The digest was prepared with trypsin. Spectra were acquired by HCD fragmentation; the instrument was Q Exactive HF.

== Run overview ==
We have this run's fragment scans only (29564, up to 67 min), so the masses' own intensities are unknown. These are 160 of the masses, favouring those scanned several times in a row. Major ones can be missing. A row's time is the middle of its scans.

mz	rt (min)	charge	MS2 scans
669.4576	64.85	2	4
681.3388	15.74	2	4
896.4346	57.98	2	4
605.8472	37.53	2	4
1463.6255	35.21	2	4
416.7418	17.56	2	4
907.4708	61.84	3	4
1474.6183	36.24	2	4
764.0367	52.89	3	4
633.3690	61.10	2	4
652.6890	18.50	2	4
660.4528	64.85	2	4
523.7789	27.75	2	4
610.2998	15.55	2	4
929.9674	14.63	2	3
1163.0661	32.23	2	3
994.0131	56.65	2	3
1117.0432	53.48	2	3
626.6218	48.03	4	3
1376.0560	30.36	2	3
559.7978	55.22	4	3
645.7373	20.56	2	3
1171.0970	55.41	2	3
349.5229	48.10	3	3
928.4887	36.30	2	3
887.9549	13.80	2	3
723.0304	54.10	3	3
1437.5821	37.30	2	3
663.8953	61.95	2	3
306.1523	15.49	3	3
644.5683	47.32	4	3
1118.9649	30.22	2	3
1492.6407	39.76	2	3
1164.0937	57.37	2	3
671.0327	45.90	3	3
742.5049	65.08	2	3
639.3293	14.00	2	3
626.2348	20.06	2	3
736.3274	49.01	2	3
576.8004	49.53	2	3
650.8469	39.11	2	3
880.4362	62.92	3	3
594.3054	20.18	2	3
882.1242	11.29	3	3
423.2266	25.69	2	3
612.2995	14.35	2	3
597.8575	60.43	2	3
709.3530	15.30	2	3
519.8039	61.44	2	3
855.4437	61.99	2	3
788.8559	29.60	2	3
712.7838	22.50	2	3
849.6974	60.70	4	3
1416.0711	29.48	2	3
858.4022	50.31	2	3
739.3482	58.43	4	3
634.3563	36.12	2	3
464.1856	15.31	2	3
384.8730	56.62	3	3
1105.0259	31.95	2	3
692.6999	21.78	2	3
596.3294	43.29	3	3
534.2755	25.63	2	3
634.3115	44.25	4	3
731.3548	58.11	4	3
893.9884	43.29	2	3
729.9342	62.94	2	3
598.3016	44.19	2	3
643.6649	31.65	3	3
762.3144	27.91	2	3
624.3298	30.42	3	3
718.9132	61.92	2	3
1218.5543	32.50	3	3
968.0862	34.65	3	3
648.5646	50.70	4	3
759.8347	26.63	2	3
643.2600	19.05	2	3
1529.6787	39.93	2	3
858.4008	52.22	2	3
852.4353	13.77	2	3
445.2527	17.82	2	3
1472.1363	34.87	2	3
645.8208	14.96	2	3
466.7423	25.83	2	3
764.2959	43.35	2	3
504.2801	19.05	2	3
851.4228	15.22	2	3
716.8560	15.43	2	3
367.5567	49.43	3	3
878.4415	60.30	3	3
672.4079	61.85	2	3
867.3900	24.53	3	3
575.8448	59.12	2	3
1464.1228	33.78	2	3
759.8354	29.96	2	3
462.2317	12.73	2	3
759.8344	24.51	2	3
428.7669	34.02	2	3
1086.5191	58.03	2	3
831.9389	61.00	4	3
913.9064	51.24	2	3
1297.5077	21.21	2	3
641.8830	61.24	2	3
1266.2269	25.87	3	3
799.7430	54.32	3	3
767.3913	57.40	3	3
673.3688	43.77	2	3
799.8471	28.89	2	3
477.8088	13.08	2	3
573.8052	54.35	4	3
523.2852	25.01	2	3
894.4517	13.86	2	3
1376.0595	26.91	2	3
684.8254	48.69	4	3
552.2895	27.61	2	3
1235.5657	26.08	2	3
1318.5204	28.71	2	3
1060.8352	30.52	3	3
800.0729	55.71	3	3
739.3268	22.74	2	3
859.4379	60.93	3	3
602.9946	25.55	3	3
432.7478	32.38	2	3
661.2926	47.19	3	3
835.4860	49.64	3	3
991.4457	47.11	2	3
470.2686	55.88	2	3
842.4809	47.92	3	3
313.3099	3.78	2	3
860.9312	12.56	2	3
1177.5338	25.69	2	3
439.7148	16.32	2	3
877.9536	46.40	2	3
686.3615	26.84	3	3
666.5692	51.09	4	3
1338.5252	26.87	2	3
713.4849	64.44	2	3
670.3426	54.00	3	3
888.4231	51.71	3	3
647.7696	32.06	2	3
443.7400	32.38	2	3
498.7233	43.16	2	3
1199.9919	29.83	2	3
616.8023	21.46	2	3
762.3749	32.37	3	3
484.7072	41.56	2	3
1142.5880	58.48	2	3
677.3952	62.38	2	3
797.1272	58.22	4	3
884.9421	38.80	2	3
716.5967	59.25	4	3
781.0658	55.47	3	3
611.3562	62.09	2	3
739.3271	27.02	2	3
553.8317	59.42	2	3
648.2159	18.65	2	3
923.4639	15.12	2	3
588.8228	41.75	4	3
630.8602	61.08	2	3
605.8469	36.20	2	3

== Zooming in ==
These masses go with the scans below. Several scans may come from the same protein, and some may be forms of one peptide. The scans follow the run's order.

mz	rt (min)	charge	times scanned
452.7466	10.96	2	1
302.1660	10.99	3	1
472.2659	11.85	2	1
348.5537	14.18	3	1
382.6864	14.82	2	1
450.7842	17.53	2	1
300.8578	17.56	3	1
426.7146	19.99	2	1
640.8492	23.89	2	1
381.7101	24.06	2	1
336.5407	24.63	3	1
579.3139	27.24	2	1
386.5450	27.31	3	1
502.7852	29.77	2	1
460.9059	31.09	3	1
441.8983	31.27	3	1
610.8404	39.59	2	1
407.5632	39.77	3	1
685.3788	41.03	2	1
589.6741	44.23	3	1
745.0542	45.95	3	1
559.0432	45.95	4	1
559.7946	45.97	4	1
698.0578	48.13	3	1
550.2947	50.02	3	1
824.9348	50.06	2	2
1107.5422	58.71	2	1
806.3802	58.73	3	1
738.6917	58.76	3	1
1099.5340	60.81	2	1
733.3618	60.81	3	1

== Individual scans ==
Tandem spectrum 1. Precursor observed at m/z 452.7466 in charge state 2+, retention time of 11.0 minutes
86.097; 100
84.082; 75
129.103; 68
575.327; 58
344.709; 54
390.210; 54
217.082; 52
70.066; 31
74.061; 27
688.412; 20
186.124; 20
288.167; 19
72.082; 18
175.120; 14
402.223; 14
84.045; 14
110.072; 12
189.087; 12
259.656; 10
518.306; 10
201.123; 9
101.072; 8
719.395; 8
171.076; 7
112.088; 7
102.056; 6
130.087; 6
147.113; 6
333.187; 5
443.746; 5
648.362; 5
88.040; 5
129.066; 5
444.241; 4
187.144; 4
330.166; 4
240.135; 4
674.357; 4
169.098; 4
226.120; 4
Fragment ions: 175.120 [y1]; 333.187 [y3]; 390.210 [y4]; 518.306 [y5]; 259.656 [y5++]; 575.327 [y6]; 288.167 [y6++]; 688.412 [y7]; 344.709 [y7++]; 402.223 [y8++]; 217.082 [b2]; 330.166 [b3]; 74.061 [a1]; 189.087 [a2]; 443.746 [prec-H2O++]; 101.072 [internal GA-CO]; 129.066 [internal GA]; 186.124 [internal GK]; 84.082 [immonium K-NH3]; 86.097 [immonium L/I]; 88.040 [immonium D]; 112.088 [immonium R-NH3]
ID: TDLGKGASR (confidence 99%)

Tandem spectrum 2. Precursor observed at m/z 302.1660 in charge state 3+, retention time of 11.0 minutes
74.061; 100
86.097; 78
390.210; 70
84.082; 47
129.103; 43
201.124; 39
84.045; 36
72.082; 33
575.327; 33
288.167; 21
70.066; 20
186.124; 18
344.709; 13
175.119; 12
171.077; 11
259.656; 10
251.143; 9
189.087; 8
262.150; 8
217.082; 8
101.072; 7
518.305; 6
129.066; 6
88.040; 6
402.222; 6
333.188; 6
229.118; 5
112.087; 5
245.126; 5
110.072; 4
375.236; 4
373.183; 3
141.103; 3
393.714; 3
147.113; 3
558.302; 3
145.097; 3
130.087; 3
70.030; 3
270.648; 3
The same neutral mass as scan 1, at another charge and at about the same time. The peaks in common include scan 1's y3, y4, y5, y5++, y6, y6++, y7++ and y8++.
Fragment ions: 175.119 [y1]; 262.150 [y2]; 333.188 [y3]; 390.210 [y4]; 518.305 [y5]; 259.656 [y5++]; 575.327 [y6]; 288.167 [y6++]; 344.709 [y7++]; 402.222 [y8++]; 217.082 [b2]; 245.126 [y2-NH3]; 373.183 [y4-NH3]; 251.143 [y5-NH3++]; 558.302 [y6-NH3]; 393.714 [y8-NH3++]; 74.061 [a1]; 189.087 [a2]; 101.072 [internal GA-CO]; 129.066 [internal GA]; 186.124 [internal GK]; 201.124 [internal DL-CO]; 229.118 [internal DL]; 84.082 [immonium K-NH3]; 86.097 [immonium L/I]; 88.040 [immonium D]; 112.087 [immonium R-NH3]
ID: TDLGKGASR (confidence 99%)

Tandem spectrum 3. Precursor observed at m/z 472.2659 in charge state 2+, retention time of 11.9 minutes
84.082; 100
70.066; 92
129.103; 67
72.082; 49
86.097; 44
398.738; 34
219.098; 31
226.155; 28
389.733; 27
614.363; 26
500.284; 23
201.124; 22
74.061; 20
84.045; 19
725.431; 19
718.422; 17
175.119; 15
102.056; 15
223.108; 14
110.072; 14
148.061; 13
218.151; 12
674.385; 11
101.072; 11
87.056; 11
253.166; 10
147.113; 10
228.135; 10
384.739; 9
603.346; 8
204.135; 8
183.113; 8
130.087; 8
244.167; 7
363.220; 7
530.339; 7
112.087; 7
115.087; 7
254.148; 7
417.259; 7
Fragment ions: 148.061 [y1]; 219.098 [y2]; 500.284 [b4]; 725.431 [b6]; 363.220 [b6++]; 398.738 [b7++]; 253.166 [b2-NH3]; 389.733 [b7-H2O++]; 70.066 [immonium P]; 74.061 [immonium T]; 84.045 [immonium E-H2O]; 84.082 [immonium K-NH3]; 86.097 [immonium L/I]; 102.056 [immonium E]; 112.087 [immonium R-NH3]
ID: LRETPKAE (confidence 35%)

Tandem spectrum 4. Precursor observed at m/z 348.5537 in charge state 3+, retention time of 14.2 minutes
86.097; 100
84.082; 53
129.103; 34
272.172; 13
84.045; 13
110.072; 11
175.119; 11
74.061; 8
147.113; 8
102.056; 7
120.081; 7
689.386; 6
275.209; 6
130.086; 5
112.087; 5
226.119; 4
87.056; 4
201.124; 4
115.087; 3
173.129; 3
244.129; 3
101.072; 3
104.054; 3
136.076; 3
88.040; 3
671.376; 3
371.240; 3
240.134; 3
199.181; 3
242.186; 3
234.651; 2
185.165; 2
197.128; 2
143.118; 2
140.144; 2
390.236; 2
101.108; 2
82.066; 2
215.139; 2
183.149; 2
Fragment ions: 147.113 [y1]; 74.061 [y1++]; 275.209 [y2]; 390.236 [y3]; 689.386 [y6]; 129.103 [y1-H2O]; 130.086 [y1-NH3]; 671.376 [y6-H2O]; 199.181 [a2]; 84.045 [immonium E-H2O]; 84.082 [immonium K-NH3]; 86.097 [immonium L/I]; 88.040 [immonium D]; 101.108 [immonium K]; 102.056 [immonium E]
ID: ILKEGIDKK (confidence 95%)

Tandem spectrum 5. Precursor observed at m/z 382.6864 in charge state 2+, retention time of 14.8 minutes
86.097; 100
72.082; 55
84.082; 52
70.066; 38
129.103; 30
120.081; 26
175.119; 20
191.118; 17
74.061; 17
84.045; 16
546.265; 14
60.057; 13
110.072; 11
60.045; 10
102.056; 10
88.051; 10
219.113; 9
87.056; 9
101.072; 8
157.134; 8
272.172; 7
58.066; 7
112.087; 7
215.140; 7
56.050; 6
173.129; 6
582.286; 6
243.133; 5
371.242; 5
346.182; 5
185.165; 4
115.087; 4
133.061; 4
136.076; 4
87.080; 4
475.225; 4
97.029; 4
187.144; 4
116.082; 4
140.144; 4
Fragment ions: 175.119 [y1]; 346.182 [y3]; 475.225 [y4]; 546.265 [y5]; 219.113 [b2]; 191.118 [a2]; 84.045 [immonium E-H2O]; 87.056 [immonium N]; 102.056 [immonium E]; 112.087 [immonium R-NH3]; 120.081 [immonium F]
ID: AFAEGNR (confidence 75%)

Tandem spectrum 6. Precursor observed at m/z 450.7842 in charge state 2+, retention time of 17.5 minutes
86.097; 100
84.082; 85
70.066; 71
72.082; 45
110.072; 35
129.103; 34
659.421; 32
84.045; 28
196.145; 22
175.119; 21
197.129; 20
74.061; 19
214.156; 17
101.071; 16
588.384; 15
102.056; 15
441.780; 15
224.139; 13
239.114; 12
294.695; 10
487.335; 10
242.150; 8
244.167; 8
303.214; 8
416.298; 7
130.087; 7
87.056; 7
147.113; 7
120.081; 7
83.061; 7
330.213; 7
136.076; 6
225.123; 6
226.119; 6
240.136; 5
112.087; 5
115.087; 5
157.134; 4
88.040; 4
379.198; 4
Fragment ions: 175.119 [y1]; 303.214 [y2]; 416.298 [y3]; 487.335 [y4]; 588.384 [y5]; 294.695 [y5++]; 659.421 [y6]; 330.213 [y6++]; 242.150 [b2]; 224.139 [b2-H2O]; 225.123 [b2-NH3]; 101.071 [a1]; 214.156 [a2]; 441.780 [prec-H2O++]; 74.061 [immonium T]; 84.045 [immonium Q-NH3]; 84.082 [immonium K-NH3]; 86.097 [immonium L/I]; 112.087 [immonium R-NH3]
ID: QLATAIKR (confidence 99%)

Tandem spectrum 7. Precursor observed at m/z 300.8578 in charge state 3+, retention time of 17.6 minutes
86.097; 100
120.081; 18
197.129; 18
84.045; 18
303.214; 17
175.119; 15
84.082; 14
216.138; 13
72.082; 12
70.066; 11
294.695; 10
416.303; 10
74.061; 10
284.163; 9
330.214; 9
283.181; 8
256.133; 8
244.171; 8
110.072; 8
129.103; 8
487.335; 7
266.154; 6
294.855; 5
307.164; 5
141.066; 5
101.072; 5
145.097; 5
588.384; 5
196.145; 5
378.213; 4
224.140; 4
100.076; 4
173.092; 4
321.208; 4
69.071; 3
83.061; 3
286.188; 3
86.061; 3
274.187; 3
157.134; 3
The same neutral mass as scan 6, in a different charge state and at about the same time. Shared peaks include scan 6's y1, y2, y4, y5, y5++ and y6++.
Fragment ions: 175.119 [y1]; 303.214 [y2]; 487.335 [y4]; 244.171 [y4++]; 588.384 [y5]; 294.695 [y5++]; 330.214 [y6++]; 286.188 [y2-NH3]; 321.208 [y6-H2O++]; 224.140 [b2-H2O]; 101.072 [a1]; 294.855 [prec-H2O+++]; 145.097 [internal AT-CO]; 173.092 [internal AT]; 74.061 [immonium T]; 84.045 [immonium Q-NH3]; 84.082 [immonium K-NH3]; 86.097 [immonium L/I]
ID: QLATAIKR (confidence 99%)

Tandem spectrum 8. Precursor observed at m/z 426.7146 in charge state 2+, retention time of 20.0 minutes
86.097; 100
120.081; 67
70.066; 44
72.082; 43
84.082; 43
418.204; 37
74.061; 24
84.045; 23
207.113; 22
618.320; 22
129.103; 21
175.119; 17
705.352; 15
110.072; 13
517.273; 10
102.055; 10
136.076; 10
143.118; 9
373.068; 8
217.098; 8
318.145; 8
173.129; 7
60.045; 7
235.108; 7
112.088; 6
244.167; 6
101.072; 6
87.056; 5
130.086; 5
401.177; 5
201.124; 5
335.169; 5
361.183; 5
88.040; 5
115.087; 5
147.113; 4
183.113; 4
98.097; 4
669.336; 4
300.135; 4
Fragment ions: 175.119 [y1]; 361.183 [y3]; 418.204 [y4]; 517.273 [y5]; 618.320 [y6]; 705.352 [y7]; 235.108 [b2]; 401.177 [y4-NH3]; 217.098 [b2-H2O]; 318.145 [b3-H2O]; 207.113 [a2]; 173.129 [internal TV-CO]; 183.113 [internal TV-H2O]; 201.124 [internal TV]; 60.045 [immonium S]; 72.082 [immonium V]; 74.061 [immonium T]; 84.045 [immonium E-H2O]; 102.055 [immonium E]; 112.088 [immonium R-NH3]; 120.081 [immonium F]
ID: FSTVGGER (confidence 99%)

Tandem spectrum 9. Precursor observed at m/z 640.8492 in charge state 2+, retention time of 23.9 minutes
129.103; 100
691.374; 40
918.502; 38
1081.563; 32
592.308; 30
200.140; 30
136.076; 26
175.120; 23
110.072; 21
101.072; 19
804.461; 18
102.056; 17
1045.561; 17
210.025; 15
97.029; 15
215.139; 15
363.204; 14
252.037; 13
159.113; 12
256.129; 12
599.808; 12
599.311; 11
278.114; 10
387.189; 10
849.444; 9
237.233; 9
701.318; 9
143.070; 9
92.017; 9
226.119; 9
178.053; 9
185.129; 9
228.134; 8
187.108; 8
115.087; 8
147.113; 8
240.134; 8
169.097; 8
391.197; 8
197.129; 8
Fragment ions: 175.120 [y1]; 592.308 [y5]; 691.374 [y6]; 804.461 [y7]; 918.502 [y8]; 1081.563 [y9]; 200.140 [b2]; 363.204 [b3]; 391.197 [internal YNL]; 101.072 [immonium Q]; 136.076 [immonium Y]
ID: AKYNLVTSQTR (confidence 99%)

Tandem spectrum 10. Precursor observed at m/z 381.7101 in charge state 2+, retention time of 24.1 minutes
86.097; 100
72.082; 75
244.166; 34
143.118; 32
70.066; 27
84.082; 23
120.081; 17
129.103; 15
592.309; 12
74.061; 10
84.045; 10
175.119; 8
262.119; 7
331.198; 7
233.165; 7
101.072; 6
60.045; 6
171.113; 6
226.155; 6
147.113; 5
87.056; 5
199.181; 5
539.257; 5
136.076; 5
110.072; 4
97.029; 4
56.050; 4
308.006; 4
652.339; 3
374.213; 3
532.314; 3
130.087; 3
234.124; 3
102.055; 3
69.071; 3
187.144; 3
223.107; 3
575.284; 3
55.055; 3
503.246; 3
Fragment ions: 147.113 [y1]; 244.166 [y2]; 331.198 [y3]; 592.309 [y5]; 171.113 [b2]; 129.103 [y1-H2O]; 130.087 [y1-NH3]; 226.155 [y2-H2O]; 575.284 [y5-NH3]; 143.118 [a2]; 234.124 [internal NF-CO]; 262.119 [internal NF]; 60.045 [immonium S]; 70.066 [immonium P]; 72.082 [immonium V]; 84.082 [immonium K-NH3]; 87.056 [immonium N]; 120.081 [immonium F]
ID: AVNFSPK (confidence 95%)

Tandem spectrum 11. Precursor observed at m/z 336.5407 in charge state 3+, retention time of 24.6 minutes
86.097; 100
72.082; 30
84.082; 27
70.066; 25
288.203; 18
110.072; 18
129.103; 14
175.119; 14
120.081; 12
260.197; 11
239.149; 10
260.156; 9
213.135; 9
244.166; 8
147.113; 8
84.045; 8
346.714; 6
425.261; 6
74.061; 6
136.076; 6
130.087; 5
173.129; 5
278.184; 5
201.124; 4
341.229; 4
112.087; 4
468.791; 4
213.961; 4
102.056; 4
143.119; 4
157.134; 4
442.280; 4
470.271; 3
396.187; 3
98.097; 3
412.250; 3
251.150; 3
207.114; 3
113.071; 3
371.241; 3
Fragment ions: 175.119 [y1]; 288.203 [y2]; 425.261 [y3]; 213.135 [y3++]; 412.250 [y6++]; 468.791 [y7++]; 341.229 [b3]; 470.271 [b4]; 157.134 [a2]; 442.280 [a4]; 251.150 [internal LH]; 84.045 [immonium E-H2O]; 86.097 [immonium L/I]; 102.056 [immonium E]; 110.072 [immonium H]; 112.087 [immonium R-NH3]
ID: ALRELHIR (confidence 99%)

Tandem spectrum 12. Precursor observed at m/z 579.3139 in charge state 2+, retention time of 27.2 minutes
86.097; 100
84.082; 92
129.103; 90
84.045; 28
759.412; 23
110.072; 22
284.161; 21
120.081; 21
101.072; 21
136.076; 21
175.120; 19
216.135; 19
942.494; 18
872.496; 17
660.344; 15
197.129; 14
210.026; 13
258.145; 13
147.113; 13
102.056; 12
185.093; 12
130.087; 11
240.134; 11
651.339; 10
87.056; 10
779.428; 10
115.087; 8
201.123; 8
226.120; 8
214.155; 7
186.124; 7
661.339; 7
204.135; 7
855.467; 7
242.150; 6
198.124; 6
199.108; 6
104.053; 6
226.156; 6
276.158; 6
Fragment ions: 147.113 [y1]; 276.158 [y2]; 651.339 [y5]; 779.428 [y6]; 942.494 [y7]; 216.135 [b2]; 129.103 [y1-H2O]; 130.087 [y1-NH3]; 258.145 [y2-H2O]; 198.124 [b2-H2O]; 199.108 [b2-NH3]; 84.045 [immonium E-H2O]; 84.082 [immonium K-NH3]; 86.097 [immonium L/I]; 102.056 [immonium E]; 120.081 [immonium F]; 136.076 [immonium Y]
ID: SKYKDLFEK (confidence 99%)

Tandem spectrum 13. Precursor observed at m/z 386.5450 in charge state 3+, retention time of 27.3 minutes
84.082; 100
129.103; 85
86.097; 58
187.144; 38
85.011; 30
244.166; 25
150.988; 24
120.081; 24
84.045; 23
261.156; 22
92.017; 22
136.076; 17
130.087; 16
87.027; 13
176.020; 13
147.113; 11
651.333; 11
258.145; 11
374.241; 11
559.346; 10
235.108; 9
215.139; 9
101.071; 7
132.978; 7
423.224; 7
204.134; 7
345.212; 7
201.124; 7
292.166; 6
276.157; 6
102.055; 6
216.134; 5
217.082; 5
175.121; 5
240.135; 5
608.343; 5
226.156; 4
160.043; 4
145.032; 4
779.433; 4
Same neutral mass as scan 12, at another charge and at about the same time. The peaks in common include that scan's b2, y1, y2, y5 and y6.
Fragment ions: 147.113 [y1]; 276.157 [y2]; 423.224 [y3]; 651.333 [y5]; 779.433 [y6]; 216.134 [b2]; 129.103 [y1-H2O]; 130.087 [y1-NH3]; 258.145 [y2-H2O]; 84.045 [immonium E-H2O]; 84.082 [immonium K-NH3]; 86.097 [immonium L/I]; 102.055 [immonium E]; 120.081 [immonium F]; 136.076 [immonium Y]
ID: SKYKDLFEK (confidence 99%)

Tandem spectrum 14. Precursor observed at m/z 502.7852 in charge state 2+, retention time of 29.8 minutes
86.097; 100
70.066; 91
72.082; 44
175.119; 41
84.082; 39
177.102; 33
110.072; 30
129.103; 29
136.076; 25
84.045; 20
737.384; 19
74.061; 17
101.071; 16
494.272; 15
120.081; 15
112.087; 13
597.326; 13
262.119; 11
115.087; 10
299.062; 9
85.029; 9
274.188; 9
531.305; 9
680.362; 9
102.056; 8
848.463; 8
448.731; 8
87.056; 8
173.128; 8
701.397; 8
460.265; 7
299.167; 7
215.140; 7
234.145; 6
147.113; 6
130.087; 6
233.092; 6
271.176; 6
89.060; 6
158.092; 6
Fragment ions: 175.119 [y1]; 701.397 [y6]; 848.463 [y7]; 531.305 [b4]; 158.092 [y1-NH3]; 494.272 [prec-NH3++]; 70.066 [immonium P]; 74.061 [immonium T]; 86.097 [immonium L/I]; 87.056 [immonium N]; 112.087 [immonium R-NH3]; 120.081 [immonium F]
ID: RFNIPTTR (confidence 98%)

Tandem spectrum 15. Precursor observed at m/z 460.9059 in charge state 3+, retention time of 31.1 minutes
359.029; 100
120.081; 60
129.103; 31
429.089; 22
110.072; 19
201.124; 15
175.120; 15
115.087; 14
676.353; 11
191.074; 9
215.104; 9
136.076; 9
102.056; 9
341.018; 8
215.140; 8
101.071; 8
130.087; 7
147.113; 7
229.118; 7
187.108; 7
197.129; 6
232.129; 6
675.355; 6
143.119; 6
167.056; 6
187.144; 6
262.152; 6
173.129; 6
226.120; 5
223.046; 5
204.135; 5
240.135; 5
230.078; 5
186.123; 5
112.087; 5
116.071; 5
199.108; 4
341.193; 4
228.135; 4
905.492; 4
Fragment ions: 147.113 [y1]; 341.193 [y2]; 905.492 [y7]; 129.103 [y1-H2O]; 130.087 [y1-NH3]; 230.078 [internal GGD]; 110.072 [immonium H]; 120.081 [immonium F]
ID: FGGDVSHLNLH[Carbamidomethyl]K (confidence 35%)

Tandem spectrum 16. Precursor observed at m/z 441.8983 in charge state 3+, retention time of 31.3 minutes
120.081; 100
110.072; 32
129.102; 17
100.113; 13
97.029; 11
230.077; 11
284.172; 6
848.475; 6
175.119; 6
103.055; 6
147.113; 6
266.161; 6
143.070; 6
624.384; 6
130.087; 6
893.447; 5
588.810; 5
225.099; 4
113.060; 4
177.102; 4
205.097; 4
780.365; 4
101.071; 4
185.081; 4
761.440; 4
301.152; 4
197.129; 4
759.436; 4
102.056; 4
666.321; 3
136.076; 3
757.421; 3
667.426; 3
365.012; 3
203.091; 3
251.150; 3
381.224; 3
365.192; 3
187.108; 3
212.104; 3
Fragment ions: 147.113 [y1]; 284.172 [y2]; 624.384 [y5]; 761.440 [y6]; 381.224 [y6++]; 848.475 [y7]; 588.810 [y11++]; 205.097 [b2]; 129.102 [y1-H2O]; 130.087 [y1-NH3]; 266.161 [y2-H2O]; 177.102 [a2]; 187.108 [internal VS]; 225.099 [internal SH]; 230.077 [internal GGD]; 251.150 [internal HL]; 365.192 [internal HLN]; 110.072 [immonium H]; 120.081 [immonium F]
ID: FGGDVSHLNLHK (confidence 99%)

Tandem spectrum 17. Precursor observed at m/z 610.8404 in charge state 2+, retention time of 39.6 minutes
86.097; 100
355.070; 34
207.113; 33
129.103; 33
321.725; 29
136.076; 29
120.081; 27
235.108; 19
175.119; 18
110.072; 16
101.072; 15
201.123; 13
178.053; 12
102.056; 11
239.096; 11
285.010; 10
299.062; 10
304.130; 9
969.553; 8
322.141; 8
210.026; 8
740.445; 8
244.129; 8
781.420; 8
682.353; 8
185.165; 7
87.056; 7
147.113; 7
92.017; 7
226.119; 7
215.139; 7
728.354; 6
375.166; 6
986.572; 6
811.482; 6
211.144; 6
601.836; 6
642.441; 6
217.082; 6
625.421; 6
Fragment ions: 175.119 [y1]; 642.441 [y5]; 321.725 [y5++]; 986.572 [y9]; 235.108 [b2]; 322.141 [b3]; 625.421 [y5-NH3]; 740.445 [y6-NH3]; 811.482 [y7-NH3]; 969.553 [y9-NH3]; 304.130 [b3-H2O]; 375.166 [b4-H2O]; 207.113 [a2]; 601.836 [prec-H2O++]; 86.097 [immonium L/I]; 136.076 [immonium Y]
ID: AYSAADVVRLR (confidence 90%)

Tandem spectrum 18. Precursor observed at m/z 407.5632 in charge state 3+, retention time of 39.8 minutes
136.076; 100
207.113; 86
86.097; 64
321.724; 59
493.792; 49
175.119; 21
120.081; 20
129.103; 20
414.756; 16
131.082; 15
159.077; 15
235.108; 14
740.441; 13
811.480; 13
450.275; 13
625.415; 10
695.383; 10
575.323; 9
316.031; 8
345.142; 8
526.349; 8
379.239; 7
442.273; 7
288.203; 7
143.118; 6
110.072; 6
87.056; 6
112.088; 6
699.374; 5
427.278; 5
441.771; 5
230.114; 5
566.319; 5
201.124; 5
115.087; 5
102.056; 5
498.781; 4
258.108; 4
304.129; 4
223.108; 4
Same neutral mass as scan 17, at another charge and at about the same time. Recurring here: that scan's b2, y1 and y5++.
Fragment ions: 175.119 [y1]; 288.203 [y2]; 321.724 [y5++]; 379.239 [y6++]; 414.756 [y7++]; 450.275 [y8++]; 493.792 [y9++]; 575.323 [y10++]; 235.108 [b2]; 427.278 [y3-NH3]; 526.349 [y4-NH3]; 625.415 [y5-NH3]; 740.441 [y6-NH3]; 811.480 [y7-NH3]; 566.319 [y10-H2O++]; 304.129 [b3-H2O]; 207.113 [a2]; 131.082 [internal SA-CO]; 159.077 [internal SA]; 230.114 [internal SAA]; 258.108 [internal AAD]; 345.142 [internal SAAD]; 86.097 [immonium L/I]; 112.088 [immonium R-NH3]; 136.076 [immonium Y]
ID: AYSAADVVRLR (confidence 99%)

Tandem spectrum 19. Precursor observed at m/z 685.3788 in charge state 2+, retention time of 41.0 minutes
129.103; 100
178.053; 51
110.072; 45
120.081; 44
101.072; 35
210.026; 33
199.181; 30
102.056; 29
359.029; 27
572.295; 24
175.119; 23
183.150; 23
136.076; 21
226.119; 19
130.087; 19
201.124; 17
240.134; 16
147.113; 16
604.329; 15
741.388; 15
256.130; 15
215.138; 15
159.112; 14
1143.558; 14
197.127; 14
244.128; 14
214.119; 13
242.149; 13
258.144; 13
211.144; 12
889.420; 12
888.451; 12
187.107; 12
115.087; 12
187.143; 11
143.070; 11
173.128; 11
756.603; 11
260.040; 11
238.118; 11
Fragment ions: 147.113 [y1]; 604.329 [y6]; 741.388 [y7]; 888.451 [y8]; 1143.558 [y11]; 572.295 [y11++]; 129.103 [y1-H2O]; 130.087 [y1-NH3]; 258.144 [y2-H2O]; 199.181 [a2]; 238.118 [internal PSA-H2O]; 256.130 [internal PSA]; 102.056 [immonium E]; 110.072 [immonium H]; 120.081 [immonium F]
ID: LLPSAFHGTGLEK (confidence 90%)

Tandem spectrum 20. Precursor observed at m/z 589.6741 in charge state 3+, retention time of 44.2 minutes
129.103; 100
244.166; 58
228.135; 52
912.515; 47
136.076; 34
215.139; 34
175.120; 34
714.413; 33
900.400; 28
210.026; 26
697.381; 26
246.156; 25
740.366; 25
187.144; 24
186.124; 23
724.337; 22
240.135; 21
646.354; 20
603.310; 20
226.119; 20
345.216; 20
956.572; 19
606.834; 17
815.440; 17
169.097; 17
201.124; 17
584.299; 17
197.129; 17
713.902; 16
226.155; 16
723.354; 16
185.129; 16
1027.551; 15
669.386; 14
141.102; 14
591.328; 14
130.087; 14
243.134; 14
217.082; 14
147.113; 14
Fragment ions: 147.113 [y1]; 244.166 [y2]; 345.216 [y3]; 714.413 [y7]; 912.515 [y9]; 1027.551 [y10]; 606.834 [y11++]; 713.902 [y13++]; 228.135 [b3]; 129.103 [y1-H2O]; 130.087 [y1-NH3]; 226.155 [y2-H2O]; 697.381 [y7-NH3]
ID: AGVITLK[Carbamidomethyl]DPTNALATPK (confidence 85%)

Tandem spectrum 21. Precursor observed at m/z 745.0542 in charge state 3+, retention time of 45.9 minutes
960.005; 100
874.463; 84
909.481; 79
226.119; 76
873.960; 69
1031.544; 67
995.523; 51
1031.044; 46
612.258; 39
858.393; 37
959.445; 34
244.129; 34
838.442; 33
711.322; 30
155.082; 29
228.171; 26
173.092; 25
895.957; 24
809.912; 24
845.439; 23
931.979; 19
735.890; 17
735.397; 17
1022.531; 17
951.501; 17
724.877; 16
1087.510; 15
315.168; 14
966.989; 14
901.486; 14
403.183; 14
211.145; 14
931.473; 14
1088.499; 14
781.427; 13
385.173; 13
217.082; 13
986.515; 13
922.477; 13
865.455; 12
Fragment ions: 724.877 [y12++]; 781.427 [y13++]; 838.442 [y14++]; 873.960 [y15++]; 909.481 [y16++]; 960.005 [y17++]; 995.523 [y18++]; 1031.044 [y19++]; 173.092 [b2]; 244.129 [b3]; 315.168 [b4]; 865.455 [y15-NH3++]; 986.515 [y18-H2O++]; 1022.531 [y19-NH3++]; 155.082 [b2-H2O]; 226.119 [b3-H2O]; 874.463 [y15++ 13C]; 1031.544 [y19++ 13C]
ID: ATAATAANLAAFEERRAELEK (confidence 90%)

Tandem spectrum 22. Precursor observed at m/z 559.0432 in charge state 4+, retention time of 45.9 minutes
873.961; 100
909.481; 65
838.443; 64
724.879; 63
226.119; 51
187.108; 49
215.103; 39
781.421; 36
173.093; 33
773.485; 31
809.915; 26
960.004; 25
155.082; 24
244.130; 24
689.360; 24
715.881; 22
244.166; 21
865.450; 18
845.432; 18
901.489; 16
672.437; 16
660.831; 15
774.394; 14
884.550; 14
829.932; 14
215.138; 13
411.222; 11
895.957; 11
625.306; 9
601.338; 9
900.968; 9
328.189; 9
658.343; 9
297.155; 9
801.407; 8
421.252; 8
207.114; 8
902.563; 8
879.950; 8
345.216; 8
The same neutral mass as scan 21, in a different charge state and at about the same time. Shared peaks include scan 21's b2, b3, y12++, y13++, y14++, y15++, y16++ and y17++.
Fragment ions: 689.360 [y11++]; 724.879 [y12++]; 781.421 [y13++]; 838.443 [y14++]; 873.961 [y15++]; 909.481 [y16++]; 960.004 [y17++]; 173.093 [b2]; 244.130 [b3]; 829.932 [y14-NH3++]; 865.450 [y15-NH3++]; 900.968 [y16-NH3++]; 155.082 [b2-H2O]; 226.119 [b3-H2O]; 297.155 [b4-H2O]
ID: ATAATAANLAAFEERRAELEK (confidence 90%)

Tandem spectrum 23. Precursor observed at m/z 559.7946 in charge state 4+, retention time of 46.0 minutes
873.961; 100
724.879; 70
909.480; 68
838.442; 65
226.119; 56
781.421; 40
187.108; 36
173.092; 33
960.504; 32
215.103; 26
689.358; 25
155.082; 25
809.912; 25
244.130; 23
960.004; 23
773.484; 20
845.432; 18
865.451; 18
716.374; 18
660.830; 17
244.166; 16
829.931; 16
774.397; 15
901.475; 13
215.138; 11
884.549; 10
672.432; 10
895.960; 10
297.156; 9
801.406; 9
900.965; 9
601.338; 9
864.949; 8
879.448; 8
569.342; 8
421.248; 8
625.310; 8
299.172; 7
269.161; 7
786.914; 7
Fragment ions: 689.358 [y11++]; 724.879 [y12++]; 781.421 [y13++]; 838.442 [y14++]; 873.961 [y15++]; 909.480 [y16++]; 960.004 [y17++]; 173.092 [b2]; 244.130 [b3]; 829.931 [y14-NH3++]; 864.949 [y15-H2O++]; 865.451 [y15-NH3++]; 900.965 [y16-NH3++]; 155.082 [b2-H2O]; 226.119 [b3-H2O]; 297.156 [b4-H2O]; 299.172 [internal ANL]; 960.504 [y17++ 13C]
ID: ATAATAANLAAFEERRAELEK with an M+3 precursor (confidence 90%)

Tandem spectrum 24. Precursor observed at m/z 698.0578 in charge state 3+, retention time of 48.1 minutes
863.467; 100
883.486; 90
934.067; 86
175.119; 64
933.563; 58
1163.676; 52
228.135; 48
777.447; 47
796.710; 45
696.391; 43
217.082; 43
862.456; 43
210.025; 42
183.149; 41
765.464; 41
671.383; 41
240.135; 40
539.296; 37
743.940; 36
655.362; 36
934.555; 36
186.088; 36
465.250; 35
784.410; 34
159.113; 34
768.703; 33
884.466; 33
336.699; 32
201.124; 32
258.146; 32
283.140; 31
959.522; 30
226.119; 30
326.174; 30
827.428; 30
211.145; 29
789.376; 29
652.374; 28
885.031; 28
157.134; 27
Fragment ions: 175.119 [y1]; 336.699 [y6++]; 465.250 [y8++]; 777.447 [y14++]; 883.486 [y16++]; 539.296 [b5]; 652.374 [b6]; 765.464 [b7]; 1163.676 [b11]; 959.522 [b18++]; 655.362 [y6-NH3]; 784.410 [y7-NH3]; 326.174 [internal PDL]
ID: AVRPDLLLAVDQEGGRVQR (confidence 90%)

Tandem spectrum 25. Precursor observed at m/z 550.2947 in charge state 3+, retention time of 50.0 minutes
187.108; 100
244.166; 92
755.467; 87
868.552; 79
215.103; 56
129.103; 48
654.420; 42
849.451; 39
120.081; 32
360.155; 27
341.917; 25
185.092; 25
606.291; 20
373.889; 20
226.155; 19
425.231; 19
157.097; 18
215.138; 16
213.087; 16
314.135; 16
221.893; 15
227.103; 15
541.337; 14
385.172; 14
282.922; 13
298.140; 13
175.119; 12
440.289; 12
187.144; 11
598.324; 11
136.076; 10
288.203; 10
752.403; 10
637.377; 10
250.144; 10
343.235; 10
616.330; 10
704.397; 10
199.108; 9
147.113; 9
Fragment ions: 147.113 [y1]; 244.166 [y2]; 343.235 [y3]; 637.377 [y5]; 752.403 [y6]; 849.451 [y7]; 425.231 [y7++]; 185.092 [b2]; 314.135 [b3]; 385.172 [b4]; 129.103 [y1-H2O]; 226.155 [y2-H2O]; 157.097 [a2]; 298.140 [internal PEA]; 360.155 [internal PDF]; 606.291 [internal PDFFV]; 120.081 [immonium F]
ID: SPEASTKVPDFFVPK (confidence 99%)

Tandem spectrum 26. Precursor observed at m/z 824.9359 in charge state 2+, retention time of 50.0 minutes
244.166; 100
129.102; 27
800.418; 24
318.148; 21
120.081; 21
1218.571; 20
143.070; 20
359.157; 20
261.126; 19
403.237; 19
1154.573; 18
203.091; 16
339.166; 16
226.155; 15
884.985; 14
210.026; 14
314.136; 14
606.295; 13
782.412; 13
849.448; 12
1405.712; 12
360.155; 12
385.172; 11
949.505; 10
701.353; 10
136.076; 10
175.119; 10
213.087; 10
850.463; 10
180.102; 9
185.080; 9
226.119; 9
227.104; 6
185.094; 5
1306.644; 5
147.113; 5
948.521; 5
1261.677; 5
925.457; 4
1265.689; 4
Same neutral mass as scan 25, in a different charge state and at about the same time. Recurring here: scan 25's b2, b3, b4, y1, y2 and y7.
Fragment ions: 147.113 [y1]; 244.166 [y2]; 849.448 [y7]; 948.521 [y8]; 185.094 [b2]; 314.136 [b3]; 385.172 [b4]; 701.353 [b7]; 800.418 [b8]; 1306.644 [b12]; 1405.712 [b13]; 129.102 [y1-H2O]; 226.155 [y2-H2O]; 782.412 [b8-H2O]; 360.155 [internal PDF]; 606.295 [internal PDFFV]; 120.081 [immonium F]
ID: SPEASTKVPDFFVPK (confidence 99%)

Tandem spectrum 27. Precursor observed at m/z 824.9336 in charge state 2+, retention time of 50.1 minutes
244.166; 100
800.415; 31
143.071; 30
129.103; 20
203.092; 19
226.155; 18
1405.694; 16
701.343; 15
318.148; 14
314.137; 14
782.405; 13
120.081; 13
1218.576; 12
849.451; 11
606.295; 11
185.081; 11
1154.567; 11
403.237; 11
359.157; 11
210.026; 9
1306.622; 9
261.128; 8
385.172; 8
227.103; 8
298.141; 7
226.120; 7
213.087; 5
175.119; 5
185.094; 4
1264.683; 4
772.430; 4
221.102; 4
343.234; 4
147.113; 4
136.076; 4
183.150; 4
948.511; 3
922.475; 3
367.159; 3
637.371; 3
Same precursor as scan 26 and at about the same time. Recurring here: scan 26's b7, b8, b12, b13, y1, y2, y7 and y8.
Fragment ions: 147.113 [y1]; 244.166 [y2]; 343.234 [y3]; 637.371 [y5]; 849.451 [y7]; 948.511 [y8]; 1264.683 [y11]; 185.094 [b2]; 314.137 [b3]; 385.172 [b4]; 701.343 [b7]; 800.415 [b8]; 1306.622 [b12]; 1405.694 [b13]; 129.103 [y1-H2O]; 226.155 [y2-H2O]; 367.159 [b4-H2O]; 782.405 [b8-H2O]; 213.087 [internal PD]; 227.103 [internal PE]; 298.141 [internal PEA]; 606.295 [internal PDFFV]; 120.081 [immonium F]
ID: SPEASTKVPDFFVPK (confidence 99%)

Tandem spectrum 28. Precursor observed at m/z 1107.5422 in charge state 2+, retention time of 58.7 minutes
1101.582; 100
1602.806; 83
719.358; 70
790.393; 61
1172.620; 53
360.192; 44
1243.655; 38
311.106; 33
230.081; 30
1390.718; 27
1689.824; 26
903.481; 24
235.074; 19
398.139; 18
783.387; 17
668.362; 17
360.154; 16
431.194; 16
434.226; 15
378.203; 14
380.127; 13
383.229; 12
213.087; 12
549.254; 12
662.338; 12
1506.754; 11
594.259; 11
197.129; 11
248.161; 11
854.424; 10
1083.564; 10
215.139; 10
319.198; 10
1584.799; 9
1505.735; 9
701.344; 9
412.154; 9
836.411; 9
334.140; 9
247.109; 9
Fragment ions: 248.161 [y2]; 319.198 [y3]; 434.226 [y4]; 549.254 [y5]; 662.338 [y6]; 719.358 [y7]; 790.393 [y8]; 903.481 [y9]; 1101.582 [y11]; 1172.620 [y12]; 1243.655 [y13]; 1390.718 [y14]; 1505.735 [y15]; 1602.806 [y16]; 1689.824 [y17]; 215.139 [b2]; 378.203 [b3]; 701.344 [y7-H2O]; 1083.564 [y11-H2O]; 1584.799 [y16-H2O]; 836.411 [y17-H2O++]; 197.129 [b2-H2O]; 360.192 [b3-H2O]; 594.259 [b5-H2O]; 213.087 [internal PD]; 235.074 [internal M[Oxidation]S]; 311.106 [internal YM[Oxidation]]; 334.140 [internal DFA]; 360.154 [internal PDF]; 380.127 [internal YM[Oxidation]S-H2O]; 383.229 [internal APTL]; 398.139 [internal YM[Oxidation]S]; 412.154 [internal TYM[Oxidation]]; 431.194 [internal PDFA]
ID: ITYM[Oxidation]SPDFAAPTLAGLDDATK (confidence 99%)

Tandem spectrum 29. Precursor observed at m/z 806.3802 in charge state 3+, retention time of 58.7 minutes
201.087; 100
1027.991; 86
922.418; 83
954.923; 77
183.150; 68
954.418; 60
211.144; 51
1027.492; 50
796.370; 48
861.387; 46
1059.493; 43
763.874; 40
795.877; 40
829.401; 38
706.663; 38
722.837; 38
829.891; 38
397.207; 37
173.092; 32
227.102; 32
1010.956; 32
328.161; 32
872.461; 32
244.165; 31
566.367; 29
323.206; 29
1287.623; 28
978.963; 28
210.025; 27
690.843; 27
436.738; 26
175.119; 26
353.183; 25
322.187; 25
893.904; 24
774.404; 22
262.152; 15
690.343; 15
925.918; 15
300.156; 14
Fragment ions: 175.119 [y1]; 795.877 [y14++]; 861.387 [y15++]; 925.918 [y16++]; 954.418 [y17++]; 1010.956 [y18++]; 1059.493 [y19++]; 706.663 [y19+++]; 201.087 [b2]; 300.156 [b3]; 397.207 [b4]; 763.874 [y14-CH4SO++]; 922.418 [y17-CH4SO++]; 978.963 [y18-CH4SO++]; 1027.492 [y19-CH4SO++]; 173.092 [a2]; 954.923 [y17++ 13C]; 1027.991 [y19-CH4SO++ 13C]
ID: AEVPLGEMFGYATDVRSM[Oxidation]SQGR (confidence 85%)

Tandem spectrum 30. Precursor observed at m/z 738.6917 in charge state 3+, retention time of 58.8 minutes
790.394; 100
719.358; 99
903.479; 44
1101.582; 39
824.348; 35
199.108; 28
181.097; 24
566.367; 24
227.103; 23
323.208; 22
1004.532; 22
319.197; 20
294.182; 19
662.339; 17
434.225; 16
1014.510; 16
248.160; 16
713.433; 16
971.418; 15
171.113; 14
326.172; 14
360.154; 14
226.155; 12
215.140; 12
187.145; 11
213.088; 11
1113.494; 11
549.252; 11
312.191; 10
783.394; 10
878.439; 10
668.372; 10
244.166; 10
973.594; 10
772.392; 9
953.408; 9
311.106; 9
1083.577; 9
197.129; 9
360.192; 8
Same neutral mass as scan 28, at another charge and at about the same time. Shared peaks include that scan's y3, y4, y5, y6, y7, y8, y9 and y11.
Fragment ions: 248.160 [y2]; 319.197 [y3]; 434.225 [y4]; 549.252 [y5]; 662.339 [y6]; 719.358 [y7]; 790.394 [y8]; 903.479 [y9]; 1004.532 [y10]; 1101.582 [y11]; 215.140 [b2]; 824.348 [b7]; 971.418 [b8]; 1113.494 [b10]; 772.392 [y8-H2O]; 1083.577 [y11-H2O]; 197.129 [b2-H2O]; 360.192 [b3-H2O]; 953.408 [b8-H2O]; 187.145 [a2]; 171.113 [internal GL]; 181.097 [internal PT-H2O]; 199.108 [internal PT]; 213.088 [internal PD]; 294.182 [internal PTL-H2O]; 311.106 [internal YM[Oxidation]]; 312.191 [internal PTL]; 360.154 [internal PDF]
ID: ITYM[Oxidation]SPDFAAPTLAGLDDATK (confidence 99%)

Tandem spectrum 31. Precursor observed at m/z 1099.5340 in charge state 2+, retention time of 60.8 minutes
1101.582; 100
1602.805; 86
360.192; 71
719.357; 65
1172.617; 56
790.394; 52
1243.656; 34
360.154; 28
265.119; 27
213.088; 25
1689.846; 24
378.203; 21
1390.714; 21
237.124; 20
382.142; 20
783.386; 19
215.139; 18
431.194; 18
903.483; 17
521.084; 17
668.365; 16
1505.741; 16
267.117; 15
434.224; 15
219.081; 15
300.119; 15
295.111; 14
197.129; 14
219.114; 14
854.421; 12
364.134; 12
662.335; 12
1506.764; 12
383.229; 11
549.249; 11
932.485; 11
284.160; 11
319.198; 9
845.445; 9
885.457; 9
Relative to scan 30, this peptide measures about 16.00 Da lighter. The peaks in common include that scan's y3, y4, y5, y6, y7, y8, y9 and y11.
Fragment ions: 319.198 [y3]; 434.224 [y4]; 549.249 [y5]; 662.335 [y6]; 719.357 [y7]; 790.394 [y8]; 903.483 [y9]; 1101.582 [y11]; 1172.617 [y12]; 1243.656 [y13]; 1390.714 [y14]; 1505.741 [y15]; 1602.805 [y16]; 1689.846 [y17]; 215.139 [b2]; 378.203 [b3]; 197.129 [b2-H2O]; 360.192 [b3-H2O]; 213.088 [internal PD]; 219.081 [internal MS]; 219.114 [internal FA]; 237.124 [internal TY-CO]; 265.119 [internal TY]; 267.117 [internal YM-CO]; 295.111 [internal YM]; 300.119 [internal SPD]; 360.154 [internal PDF]; 364.134 [internal YMS-H2O]; 382.142 [internal YMS]; 383.229 [internal APTL]; 431.194 [internal PDFA]
ID: ITYMSPDFAAPTLAGLDDATK (confidence 99%)

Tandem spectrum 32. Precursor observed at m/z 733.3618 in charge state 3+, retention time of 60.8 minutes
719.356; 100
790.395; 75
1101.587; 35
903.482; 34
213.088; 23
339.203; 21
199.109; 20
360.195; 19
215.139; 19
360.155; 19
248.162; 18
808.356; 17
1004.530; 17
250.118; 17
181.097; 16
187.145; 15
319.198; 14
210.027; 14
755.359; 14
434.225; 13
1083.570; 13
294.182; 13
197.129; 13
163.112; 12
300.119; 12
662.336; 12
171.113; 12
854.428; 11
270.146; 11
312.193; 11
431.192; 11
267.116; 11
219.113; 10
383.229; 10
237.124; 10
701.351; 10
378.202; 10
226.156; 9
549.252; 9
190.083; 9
Same neutral mass as scan 31, at another charge and at about the same time. Shared peaks include scan 31's y3, y4, y5, y6, y7, y8, y9 and y11.
Fragment ions: 248.162 [y2]; 319.198 [y3]; 434.225 [y4]; 549.252 [y5]; 662.336 [y6]; 719.356 [y7]; 790.395 [y8]; 903.482 [y9]; 1004.530 [y10]; 1101.587 [y11]; 215.139 [b2]; 378.202 [b3]; 808.356 [b7]; 701.351 [y7-H2O]; 1083.570 [y11-H2O]; 197.129 [b2-H2O]; 360.195 [b3-H2O]; 187.145 [a2]; 171.113 [internal GL]; 181.097 [internal PT-H2O]; 199.109 [internal PT]; 213.088 [internal PD]; 219.113 [internal FA]; 270.146 [internal APT]; 294.182 [internal PTL-H2O]; 300.119 [internal SPD]; 312.193 [internal PTL]; 360.155 [internal PDF]; 383.229 [internal APTL]; 431.192 [internal PDFA]
ID: ITYMSPDFAAPTLAGLDDATK (confidence 99%)

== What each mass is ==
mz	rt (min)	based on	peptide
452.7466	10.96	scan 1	TDLGKGASR
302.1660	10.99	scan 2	TDLGKGASR
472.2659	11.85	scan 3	LRETPKAE (only a guess)
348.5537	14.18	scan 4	ILKEGIDKK
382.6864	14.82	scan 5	AFAEGNR (uncertain)
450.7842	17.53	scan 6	QLATAIKR
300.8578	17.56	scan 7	QLATAIKR
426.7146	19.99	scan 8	FSTVGGER
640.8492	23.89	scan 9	AKYNLVTSQTR
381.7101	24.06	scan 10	AVNFSPK
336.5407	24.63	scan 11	ALRELHIR
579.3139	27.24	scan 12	SKYKDLFEK
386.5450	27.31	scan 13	SKYKDLFEK
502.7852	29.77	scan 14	RFNIPTTR
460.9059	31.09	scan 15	FGGDVSHLNLH[Carbamidomethyl]K (only a guess)
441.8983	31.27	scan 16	FGGDVSHLNLHK
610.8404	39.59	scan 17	AYSAADVVRLR
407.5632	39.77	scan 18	AYSAADVVRLR
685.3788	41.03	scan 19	LLPSAFHGTGLEK
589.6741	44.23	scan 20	AGVITLK[Carbamidomethyl]DPTNALATPK
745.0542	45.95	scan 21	ATAATAANLAAFEERRAELEK
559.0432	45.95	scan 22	ATAATAANLAAFEERRAELEK
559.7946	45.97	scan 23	ATAATAANLAAFEERRAELEK with an M+3 precursor
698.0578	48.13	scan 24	AVRPDLLLAVDQEGGRVQR
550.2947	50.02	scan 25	SPEASTKVPDFFVPK
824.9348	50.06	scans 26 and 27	SPEASTKVPDFFVPK
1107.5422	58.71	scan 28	ITYM[Oxidation]SPDFAAPTLAGLDDATK
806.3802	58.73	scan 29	AEVPLGEMFGYATDVRSM[Oxidation]SQGR
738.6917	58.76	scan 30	ITYM[Oxidation]SPDFAAPTLAGLDDATK
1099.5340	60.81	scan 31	ITYMSPDFAAPTLAGLDDATK
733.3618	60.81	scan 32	ITYMSPDFAAPTLAGLDDATK